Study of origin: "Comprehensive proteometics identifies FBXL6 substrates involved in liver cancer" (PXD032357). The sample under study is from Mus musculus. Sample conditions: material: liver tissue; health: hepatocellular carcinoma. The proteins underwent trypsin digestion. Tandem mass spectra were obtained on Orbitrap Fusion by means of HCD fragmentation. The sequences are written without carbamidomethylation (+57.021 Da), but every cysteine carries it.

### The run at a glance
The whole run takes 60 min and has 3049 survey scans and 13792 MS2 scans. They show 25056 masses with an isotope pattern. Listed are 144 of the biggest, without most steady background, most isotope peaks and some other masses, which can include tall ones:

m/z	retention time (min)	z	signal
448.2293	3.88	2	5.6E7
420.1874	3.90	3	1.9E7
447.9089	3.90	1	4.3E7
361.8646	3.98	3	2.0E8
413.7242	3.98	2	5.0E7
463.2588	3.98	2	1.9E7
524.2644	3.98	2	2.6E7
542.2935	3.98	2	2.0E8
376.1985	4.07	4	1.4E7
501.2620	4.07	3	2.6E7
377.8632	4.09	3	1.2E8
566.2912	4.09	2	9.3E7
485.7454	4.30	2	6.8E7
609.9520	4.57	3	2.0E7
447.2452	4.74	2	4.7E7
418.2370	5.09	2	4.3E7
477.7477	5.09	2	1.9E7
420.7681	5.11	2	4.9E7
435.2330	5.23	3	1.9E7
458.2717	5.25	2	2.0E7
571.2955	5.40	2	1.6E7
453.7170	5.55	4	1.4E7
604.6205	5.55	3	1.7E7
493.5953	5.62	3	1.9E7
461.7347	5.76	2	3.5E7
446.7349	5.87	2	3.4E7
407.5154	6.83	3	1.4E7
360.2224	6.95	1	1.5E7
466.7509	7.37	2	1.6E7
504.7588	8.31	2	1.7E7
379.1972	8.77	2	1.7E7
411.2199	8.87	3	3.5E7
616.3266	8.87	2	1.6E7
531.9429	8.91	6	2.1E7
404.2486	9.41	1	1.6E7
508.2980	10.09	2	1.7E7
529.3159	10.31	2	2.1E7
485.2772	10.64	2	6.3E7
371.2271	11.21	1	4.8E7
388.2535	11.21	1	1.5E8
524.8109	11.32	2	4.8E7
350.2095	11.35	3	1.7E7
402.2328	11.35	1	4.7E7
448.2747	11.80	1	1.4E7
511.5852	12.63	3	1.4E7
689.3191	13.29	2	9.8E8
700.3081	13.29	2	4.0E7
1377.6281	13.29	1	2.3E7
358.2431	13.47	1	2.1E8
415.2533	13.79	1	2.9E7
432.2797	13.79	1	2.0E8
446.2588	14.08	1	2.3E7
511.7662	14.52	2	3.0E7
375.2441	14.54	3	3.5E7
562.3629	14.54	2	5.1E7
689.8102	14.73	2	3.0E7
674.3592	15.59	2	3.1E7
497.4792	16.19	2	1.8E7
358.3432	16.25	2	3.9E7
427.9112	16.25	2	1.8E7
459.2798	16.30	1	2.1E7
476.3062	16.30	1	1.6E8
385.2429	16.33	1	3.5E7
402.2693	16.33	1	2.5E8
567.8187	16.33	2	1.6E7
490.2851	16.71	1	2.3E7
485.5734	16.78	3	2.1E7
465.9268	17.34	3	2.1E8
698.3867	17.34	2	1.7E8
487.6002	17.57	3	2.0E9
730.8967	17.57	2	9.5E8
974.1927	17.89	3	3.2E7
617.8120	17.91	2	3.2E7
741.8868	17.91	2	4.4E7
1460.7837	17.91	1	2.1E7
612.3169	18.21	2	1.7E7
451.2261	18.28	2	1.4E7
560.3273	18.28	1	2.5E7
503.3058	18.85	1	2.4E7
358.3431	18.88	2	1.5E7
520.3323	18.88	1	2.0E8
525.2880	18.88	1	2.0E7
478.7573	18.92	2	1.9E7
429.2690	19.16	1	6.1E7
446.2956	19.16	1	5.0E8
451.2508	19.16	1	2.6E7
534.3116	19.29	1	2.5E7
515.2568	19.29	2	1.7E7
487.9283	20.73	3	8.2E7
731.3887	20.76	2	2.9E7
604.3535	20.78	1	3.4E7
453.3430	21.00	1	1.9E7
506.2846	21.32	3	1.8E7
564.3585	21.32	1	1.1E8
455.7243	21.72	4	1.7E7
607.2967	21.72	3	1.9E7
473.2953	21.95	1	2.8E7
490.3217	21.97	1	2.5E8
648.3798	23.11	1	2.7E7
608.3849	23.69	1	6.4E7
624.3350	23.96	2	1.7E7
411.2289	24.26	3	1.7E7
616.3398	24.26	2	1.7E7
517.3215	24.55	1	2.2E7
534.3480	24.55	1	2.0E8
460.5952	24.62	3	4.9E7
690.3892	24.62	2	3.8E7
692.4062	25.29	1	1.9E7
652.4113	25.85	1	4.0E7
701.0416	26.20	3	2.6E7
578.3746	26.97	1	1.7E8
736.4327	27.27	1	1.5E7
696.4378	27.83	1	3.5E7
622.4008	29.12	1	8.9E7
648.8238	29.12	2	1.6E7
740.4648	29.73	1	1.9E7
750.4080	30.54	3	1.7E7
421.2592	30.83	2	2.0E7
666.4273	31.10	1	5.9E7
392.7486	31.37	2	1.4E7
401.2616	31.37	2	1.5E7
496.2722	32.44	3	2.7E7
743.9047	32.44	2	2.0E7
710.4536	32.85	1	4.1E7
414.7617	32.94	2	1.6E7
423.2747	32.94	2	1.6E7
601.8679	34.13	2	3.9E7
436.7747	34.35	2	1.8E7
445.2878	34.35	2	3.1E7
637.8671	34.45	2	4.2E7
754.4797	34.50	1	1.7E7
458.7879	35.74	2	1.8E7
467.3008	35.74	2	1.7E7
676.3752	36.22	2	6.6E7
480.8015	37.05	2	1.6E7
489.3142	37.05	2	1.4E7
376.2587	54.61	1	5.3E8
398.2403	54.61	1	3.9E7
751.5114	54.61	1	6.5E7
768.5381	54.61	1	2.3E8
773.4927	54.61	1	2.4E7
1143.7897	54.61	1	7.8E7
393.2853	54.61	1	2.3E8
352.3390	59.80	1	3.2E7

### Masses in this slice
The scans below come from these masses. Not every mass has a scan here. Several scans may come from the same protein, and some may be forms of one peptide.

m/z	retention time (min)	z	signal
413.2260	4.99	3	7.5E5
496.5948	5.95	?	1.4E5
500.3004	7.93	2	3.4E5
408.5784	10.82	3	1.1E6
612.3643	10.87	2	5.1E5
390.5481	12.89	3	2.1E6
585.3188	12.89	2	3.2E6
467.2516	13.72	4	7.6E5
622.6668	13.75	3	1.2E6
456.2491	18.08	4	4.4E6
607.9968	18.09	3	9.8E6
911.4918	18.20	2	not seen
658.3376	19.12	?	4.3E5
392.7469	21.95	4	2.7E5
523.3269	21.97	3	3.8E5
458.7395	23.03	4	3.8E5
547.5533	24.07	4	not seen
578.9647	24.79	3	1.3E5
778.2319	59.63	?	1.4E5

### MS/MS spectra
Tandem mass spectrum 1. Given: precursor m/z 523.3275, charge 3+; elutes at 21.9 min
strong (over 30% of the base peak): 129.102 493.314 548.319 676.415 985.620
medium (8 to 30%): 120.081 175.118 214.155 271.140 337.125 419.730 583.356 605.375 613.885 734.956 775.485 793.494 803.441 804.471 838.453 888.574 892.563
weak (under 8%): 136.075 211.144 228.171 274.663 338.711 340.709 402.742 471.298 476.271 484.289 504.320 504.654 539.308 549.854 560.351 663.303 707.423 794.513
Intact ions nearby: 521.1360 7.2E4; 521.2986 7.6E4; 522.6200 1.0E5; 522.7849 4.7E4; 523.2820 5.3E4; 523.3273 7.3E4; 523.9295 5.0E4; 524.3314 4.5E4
Match: VK[GG]QLPLVKPYLR
Assignment confidence: 0.99
Source protein: Clathrin heavy chain 1 (Cltc, Q68FD5)
Assignments: {"136.075": "imm Y", "175.118": "y1", "211.144": "internal-LP", "228.171": "internal-VK", "274.663": "y4 2+", "338.711": "y5 2+", "340.709": "b5 2+", "484.289": "internal-K[GG]QL", "493.314": "y8 2+", "548.319": "y4", "549.854": "y9 2+", "583.356": "b4", "605.375": "y10-NH3 2+", "613.885": "y10 2+", "676.415": "y5", "734.956": "y11 2+", "775.485": "y6", "793.494": "b6", "888.574": "y7", "892.563": "b7", "985.620": "y8"}

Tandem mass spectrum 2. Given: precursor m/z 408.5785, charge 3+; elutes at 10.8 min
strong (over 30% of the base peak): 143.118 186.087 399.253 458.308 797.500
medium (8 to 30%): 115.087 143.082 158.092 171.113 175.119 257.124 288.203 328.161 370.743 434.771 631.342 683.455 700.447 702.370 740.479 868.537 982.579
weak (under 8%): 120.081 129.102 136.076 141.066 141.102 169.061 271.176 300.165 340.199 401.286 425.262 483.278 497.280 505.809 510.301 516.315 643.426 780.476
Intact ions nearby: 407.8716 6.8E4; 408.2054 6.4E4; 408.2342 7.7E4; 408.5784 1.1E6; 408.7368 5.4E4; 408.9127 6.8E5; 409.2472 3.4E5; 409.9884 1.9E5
Match: VAANAPK[GG]GILR
Assignment confidence: 0.99
Source protein: Clathrin heavy chain 1 (Cltc, Q68FD5)
Assignments: {"115.087": "internal-AA-CO", "143.082": "internal-AA", "143.118": "a2", "158.092": "y1-NH3", "171.113": "b2", "175.119": "y1", "186.087": "internal-AN", "257.124": "internal-AAN", "271.176": "y2-NH3", "288.203": "y2", "300.165": "internal-K[GG]G", "328.161": "internal-AANA", "340.199": "internal-PK[GG]", "399.253": "y6 2+", "401.286": "y3", "434.771": "y7 2+", "458.308": "y4", "483.278": "y8-NH3 2+", "510.301": "internal-PK[GG]GI", "700.447": "y5", "780.476": "y6-NH3", "797.500": "y6", "868.537": "y7", "982.579": "y8"}

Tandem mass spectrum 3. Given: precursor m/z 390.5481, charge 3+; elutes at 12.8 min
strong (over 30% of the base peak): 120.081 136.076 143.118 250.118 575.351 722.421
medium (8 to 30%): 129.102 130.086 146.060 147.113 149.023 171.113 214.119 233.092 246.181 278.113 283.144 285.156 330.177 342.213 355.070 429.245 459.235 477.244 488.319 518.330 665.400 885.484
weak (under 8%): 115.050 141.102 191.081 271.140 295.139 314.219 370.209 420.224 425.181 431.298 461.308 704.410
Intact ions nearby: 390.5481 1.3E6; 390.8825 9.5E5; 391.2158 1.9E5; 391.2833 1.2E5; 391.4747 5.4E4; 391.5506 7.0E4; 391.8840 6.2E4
Match: AVNYFSK[GG]VK
Assignment confidence: 0.99
Source protein: Clathrin heavy chain 1 (Cltc, Q68FD5)
Assignments: {"120.081": "imm F", "129.102": "y1-H2O", "130.086": "y1-NH3", "136.076": "imm Y", "143.118": "a2", "147.113": "y1", "171.113": "b2", "214.119": "internal-VN", "246.181": "y2", "250.118": "internal-NY-CO", "278.113": "internal-NY", "285.156": "b3", "314.219": "internal-K[GG]V-CO", "330.177": "internal-SK[GG]", "342.213": "internal-K[GG]V", "425.181": "internal-NYF", "429.245": "internal-SK[GG]V", "459.235": "internal-FSK[GG]-H2O", "477.244": "internal-FSK[GG]", "488.319": "y3", "575.351": "y4", "704.410": "y5-H2O", "722.421": "y5", "885.484": "y6"}

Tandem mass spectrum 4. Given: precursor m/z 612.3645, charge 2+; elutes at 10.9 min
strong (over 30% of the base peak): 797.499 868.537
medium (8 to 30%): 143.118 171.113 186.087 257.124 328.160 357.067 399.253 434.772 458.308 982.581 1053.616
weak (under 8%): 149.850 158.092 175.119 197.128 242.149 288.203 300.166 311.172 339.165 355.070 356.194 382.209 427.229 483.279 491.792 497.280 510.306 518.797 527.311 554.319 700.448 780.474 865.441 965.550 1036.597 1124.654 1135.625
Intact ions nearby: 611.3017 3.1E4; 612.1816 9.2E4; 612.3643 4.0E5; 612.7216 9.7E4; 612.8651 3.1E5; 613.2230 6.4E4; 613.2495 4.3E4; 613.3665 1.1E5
Same neutral mass as scan 2, in a different charge state and at about the same time. Shared peaks include scan 2's y2, y4, y5, y6, y6 2+, y7, y7 2+ and y8.
Match: VAANAPK[GG]GILR
Assignment confidence: 0.99
Source protein: Clathrin heavy chain 1 (Cltc, Q68FD5)
Assignments: {"143.118": "a2", "158.092": "y1-NH3", "171.113": "b2", "175.119": "y1", "186.087": "internal-AN", "242.149": "b3", "257.124": "internal-AAN", "288.203": "y2", "300.166": "internal-K[GG]G", "328.160": "internal-AANA", "339.165": "b4-NH3", "356.194": "b4", "399.253": "y6 2+", "427.229": "b5", "434.772": "y7 2+", "458.308": "y4", "483.279": "y8-NH3 2+", "491.792": "y8 2+", "510.306": "internal-PK[GG]GI", "518.797": "y9-NH3 2+", "527.311": "y9 2+", "554.319": "y10-NH3 2+", "700.448": "y5", "780.474": "y6-NH3", "797.499": "y6", "868.537": "y7", "965.550": "y8-NH3", "982.581": "y8", "1036.597": "y9-NH3", "1053.616": "y9", "1124.654": "y10"}

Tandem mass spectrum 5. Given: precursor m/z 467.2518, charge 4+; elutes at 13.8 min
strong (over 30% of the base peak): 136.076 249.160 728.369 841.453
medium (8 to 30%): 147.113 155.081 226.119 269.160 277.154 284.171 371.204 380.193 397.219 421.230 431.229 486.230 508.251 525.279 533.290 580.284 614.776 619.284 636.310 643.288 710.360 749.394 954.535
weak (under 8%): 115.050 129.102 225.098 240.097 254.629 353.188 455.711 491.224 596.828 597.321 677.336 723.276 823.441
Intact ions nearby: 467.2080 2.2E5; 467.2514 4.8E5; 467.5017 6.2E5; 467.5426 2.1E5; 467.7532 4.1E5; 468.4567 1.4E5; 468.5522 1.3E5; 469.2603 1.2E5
Match: YLPGPQQQIIK[GG]DSHK
Assignment confidence: 0.99
Source protein: Cytochrome P450 2A12 (Cyp2a12, P56593)
Assignments: {"129.102": "y1-H2O", "136.076": "imm Y", "147.113": "y1", "155.081": "internal-PG", "225.098": "internal-SH", "226.119": "internal-PQ", "249.160": "a2", "277.154": "b2", "284.171": "y2", "371.204": "y3", "380.193": "internal-PGPQ", "421.230": "y6 2+", "431.229": "b4", "486.230": "y4", "508.251": "internal-PGPQQ", "533.290": "y8-NH3 2+", "596.828": "y9-H2O 2+", "597.321": "y9-NH3 2+", "636.310": "internal-PGPQQQ", "710.360": "y5-H2O", "728.369": "y5", "823.441": "y6-H2O", "841.453": "y6", "954.535": "y7"}

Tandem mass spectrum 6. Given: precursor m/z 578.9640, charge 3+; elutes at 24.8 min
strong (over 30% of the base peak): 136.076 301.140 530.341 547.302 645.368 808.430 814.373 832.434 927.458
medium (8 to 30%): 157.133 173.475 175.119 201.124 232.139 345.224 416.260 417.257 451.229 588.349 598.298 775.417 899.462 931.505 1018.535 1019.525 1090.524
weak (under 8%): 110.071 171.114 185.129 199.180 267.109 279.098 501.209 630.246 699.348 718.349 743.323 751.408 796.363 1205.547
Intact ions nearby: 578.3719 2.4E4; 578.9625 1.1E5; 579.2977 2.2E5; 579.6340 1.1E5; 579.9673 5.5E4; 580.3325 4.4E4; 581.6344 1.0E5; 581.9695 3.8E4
Match: ALEHFTDLYDIK[GG]R
Assignment confidence: 0.99
Source protein: Clathrin heavy chain 1 (Cltc, Q68FD5)
Assignments: {"110.071": "imm H", "136.076": "imm Y", "157.133": "a2", "175.119": "y1", "185.129": "b2", "267.109": "internal-EH", "279.098": "internal-YD", "417.257": "y2", "451.229": "b4", "501.209": "internal-HFTD", "530.341": "y3", "598.298": "b5", "645.368": "y4", "699.348": "b6", "796.363": "b7-H2O", "808.430": "y5", "814.373": "b7", "832.434": "y12 2+", "899.462": "a8", "927.458": "b8", "1018.535": "y7-H2O", "1019.525": "y7-NH3", "1090.524": "b9", "1205.547": "b10"}

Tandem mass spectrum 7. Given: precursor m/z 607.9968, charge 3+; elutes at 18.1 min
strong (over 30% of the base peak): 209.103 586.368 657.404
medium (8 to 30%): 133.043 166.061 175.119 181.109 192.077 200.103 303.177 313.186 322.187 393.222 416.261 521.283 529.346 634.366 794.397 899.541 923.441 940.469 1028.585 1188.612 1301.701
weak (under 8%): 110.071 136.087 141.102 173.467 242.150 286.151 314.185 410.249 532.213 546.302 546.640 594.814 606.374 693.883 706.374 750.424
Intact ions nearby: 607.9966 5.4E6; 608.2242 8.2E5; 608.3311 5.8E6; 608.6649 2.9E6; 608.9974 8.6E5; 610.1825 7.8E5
Match: AHIAQLCEK[GG]AGLLQR
Assignment confidence: 0.99
Source protein: Clathrin heavy chain 1 (Cltc, Q68FD5)
Assignments: {"110.071": "imm H", "133.043": "imm C(cam)", "175.119": "y1", "181.109": "a2", "200.103": "internal-AQ", "209.103": "b2", "242.150": "internal-QL", "286.151": "y2-NH3", "303.177": "y2", "313.186": "internal-IAQ", "314.185": "internal-K[GG]A", "322.187": "b3", "393.222": "b4", "416.261": "y3", "521.283": "b5", "529.346": "y4", "586.368": "y5", "594.814": "y9 2+", "606.374": "a6", "634.366": "b6", "657.404": "y6", "706.374": "y11-H2O 2+", "794.397": "b7", "899.541": "y7", "923.441": "b8", "1028.585": "y8", "1188.612": "y9", "1301.701": "y10"}

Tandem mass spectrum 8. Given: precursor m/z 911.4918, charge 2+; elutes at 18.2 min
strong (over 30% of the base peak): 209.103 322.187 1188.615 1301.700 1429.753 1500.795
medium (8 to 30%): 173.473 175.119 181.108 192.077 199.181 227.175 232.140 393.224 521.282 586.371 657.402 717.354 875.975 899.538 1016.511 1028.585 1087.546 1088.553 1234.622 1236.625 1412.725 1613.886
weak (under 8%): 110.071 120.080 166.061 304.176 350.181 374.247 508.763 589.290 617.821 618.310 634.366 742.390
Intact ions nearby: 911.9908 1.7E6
The same neutral mass as scan 7, in a different charge state and at about the same time. Shared peaks include scan 7's b6, y1, y5, y6, y7, y8, y9 and y10.
Match: AHIAQLCEK[GG]AGLLQR
Assignment confidence: 0.99
Source protein: Clathrin heavy chain 1 (Cltc, Q68FD5)
Assignments: {"110.071": "imm H", "175.119": "y1", "181.108": "a2", "199.181": "internal-LL-CO", "209.103": "b2", "227.175": "internal-LL", "304.176": "b3-H2O", "322.187": "b3", "393.224": "b4", "521.282": "b5", "586.371": "y5", "634.366": "b6", "657.402": "y6", "742.390": "y12-NH3 2+", "875.975": "y14 2+", "899.538": "y7", "1028.585": "y8", "1188.615": "y9", "1236.625": "b10", "1301.700": "y10", "1412.725": "y11-NH3", "1429.753": "y11", "1500.795": "y12", "1613.886": "y13"}

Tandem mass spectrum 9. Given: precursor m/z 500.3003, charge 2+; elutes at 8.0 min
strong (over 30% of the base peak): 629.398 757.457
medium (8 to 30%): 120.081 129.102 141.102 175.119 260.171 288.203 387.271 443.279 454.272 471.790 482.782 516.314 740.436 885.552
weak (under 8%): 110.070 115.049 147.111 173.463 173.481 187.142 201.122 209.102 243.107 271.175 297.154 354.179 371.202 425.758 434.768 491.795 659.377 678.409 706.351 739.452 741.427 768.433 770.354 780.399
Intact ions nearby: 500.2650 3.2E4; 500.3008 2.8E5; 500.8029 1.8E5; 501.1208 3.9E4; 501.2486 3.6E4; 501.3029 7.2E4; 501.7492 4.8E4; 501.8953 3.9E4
Match: K[GG]QLEVIR
Assignment confidence: 0.99
Source protein: Mitogen-activated protein kinase kinase kinase 7 (Map3k7, Q62073)
Assignments: {"175.119": "y1", "271.175": "y2-NH3", "288.203": "y2", "354.179": "b2-NH3", "371.202": "b2", "387.271": "y3", "516.314": "y4", "629.398": "y5", "739.452": "y6-H2O", "740.436": "y6-NH3", "757.457": "y6"}

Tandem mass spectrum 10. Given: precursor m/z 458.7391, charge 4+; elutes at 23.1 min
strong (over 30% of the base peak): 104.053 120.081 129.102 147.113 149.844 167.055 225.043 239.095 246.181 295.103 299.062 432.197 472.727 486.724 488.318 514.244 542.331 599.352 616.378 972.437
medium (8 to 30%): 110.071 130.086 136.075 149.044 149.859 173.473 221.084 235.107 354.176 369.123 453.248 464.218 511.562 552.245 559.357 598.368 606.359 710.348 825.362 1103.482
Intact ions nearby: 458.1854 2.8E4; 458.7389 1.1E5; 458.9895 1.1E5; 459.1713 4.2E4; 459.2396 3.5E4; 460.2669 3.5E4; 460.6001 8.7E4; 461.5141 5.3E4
Match: DSHKLEDFMIQK[GG]VK
Assignment confidence: 0.99
Source protein: Cytochrome P450 2A12 (Cyp2a12, P56593)
Assignments: {"104.053": "imm M", "110.071": "imm H", "120.081": "imm F", "129.102": "y1-H2O", "130.086": "y1-NH3", "147.113": "y1", "246.181": "y2", "486.724": "b8 2+", "488.318": "y3", "552.245": "b9 2+", "598.368": "y4-H2O", "599.352": "y4-NH3", "616.378": "y4", "710.348": "b6", "972.437": "b8", "1103.482": "b9"}

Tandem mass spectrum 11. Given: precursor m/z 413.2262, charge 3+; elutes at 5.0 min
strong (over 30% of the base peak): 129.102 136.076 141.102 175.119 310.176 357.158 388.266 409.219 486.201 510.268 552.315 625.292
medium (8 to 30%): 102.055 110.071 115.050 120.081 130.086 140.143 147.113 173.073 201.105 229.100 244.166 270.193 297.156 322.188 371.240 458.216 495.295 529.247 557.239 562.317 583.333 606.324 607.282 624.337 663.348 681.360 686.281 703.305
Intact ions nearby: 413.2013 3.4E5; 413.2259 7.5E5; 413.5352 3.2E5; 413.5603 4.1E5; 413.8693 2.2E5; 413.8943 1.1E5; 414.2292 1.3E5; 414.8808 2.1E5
Match: RITK[GG]DTSFR
Assignment confidence: 0.99
Source protein: Cytochrome P450 2A12 (Cyp2a12, P56593)
Assignments: {"120.081": "imm F", "175.119": "y1", "270.193": "b2", "322.188": "y2", "371.240": "b3", "409.219": "y3", "510.268": "y4", "607.282": "y5-H2O", "625.292": "y5"}

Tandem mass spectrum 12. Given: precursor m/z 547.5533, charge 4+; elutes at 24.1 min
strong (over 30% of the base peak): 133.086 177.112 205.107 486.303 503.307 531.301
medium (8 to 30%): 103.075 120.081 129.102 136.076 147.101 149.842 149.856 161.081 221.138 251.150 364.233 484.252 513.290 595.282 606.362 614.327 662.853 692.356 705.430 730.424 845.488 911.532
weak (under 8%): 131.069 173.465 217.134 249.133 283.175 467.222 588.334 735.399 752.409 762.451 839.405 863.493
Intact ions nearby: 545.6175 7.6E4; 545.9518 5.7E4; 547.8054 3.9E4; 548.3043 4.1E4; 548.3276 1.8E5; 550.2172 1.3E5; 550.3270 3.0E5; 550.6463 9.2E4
Match: LHIIEVGTPPTGNQPFPK[GG]K
Assignment confidence: 0.98
Source protein: Clathrin heavy chain 1 (Cltc, Q68FD5)
Assignments: {"120.081": "imm F", "129.102": "y1-H2O", "251.150": "b2", "364.233": "b3", "467.222": "internal-PPTGN", "486.303": "y3", "595.282": "internal-PPTGNQ", "606.362": "b5", "614.327": "y10 2+", "662.853": "y11 2+", "705.430": "b6", "730.424": "y5", "762.451": "b7", "845.488": "b8-H2O", "863.493": "b8"}

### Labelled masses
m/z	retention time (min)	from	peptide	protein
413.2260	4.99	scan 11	RITK[GG]DTSFR	Cyp2a12
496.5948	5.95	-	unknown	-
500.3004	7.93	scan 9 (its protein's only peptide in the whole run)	K[GG]QLEVIR	Map3k7 (rests on one peptide)
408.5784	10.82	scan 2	VAANAPK[GG]GILR	Cltc
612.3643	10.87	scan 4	VAANAPK[GG]GILR	Cltc
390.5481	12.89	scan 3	AVNYFSK[GG]VK	Cltc
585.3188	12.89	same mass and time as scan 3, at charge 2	AVNYFSK[GG]VK	Cltc
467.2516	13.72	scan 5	YLPGPQQQIIK[GG]DSHK	Cyp2a12
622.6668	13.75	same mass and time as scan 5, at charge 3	YLPGPQQQIIK[GG]DSHK	Cyp2a12
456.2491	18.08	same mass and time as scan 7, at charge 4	AHIAQLCEK[GG]AGLLQR	Cltc
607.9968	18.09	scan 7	AHIAQLCEK[GG]AGLLQR	Cltc
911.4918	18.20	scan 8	AHIAQLCEK[GG]AGLLQR	Cltc
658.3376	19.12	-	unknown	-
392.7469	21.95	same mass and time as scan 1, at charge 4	VK[GG]QLPLVKPYLR	Cltc
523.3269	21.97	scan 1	VK[GG]QLPLVKPYLR	Cltc
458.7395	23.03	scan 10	DSHKLEDFMIQK[GG]VK	Cyp2a12
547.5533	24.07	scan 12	LHIIEVGTPPTGNQPFPK[GG]K	Cltc
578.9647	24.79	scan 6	ALEHFTDLYDIK[GG]R	Cltc
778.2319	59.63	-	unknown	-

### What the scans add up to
- Scans 1, 2, 3, 4, 6, 7, 8 and 12: 6 peptides of Clathrin heavy chain 1 (Cltc, Q68FD5). These scans cover residues 228-246, 383-393, 611-638 and 1435-1453 of its 1675 residues.
- Scans 5, 10 and 11: 3 peptides of Cytochrome P450 2A12 (Cyp2a12, P56593). These scans cover residues 228-252 and 371-379 of its 492 residues.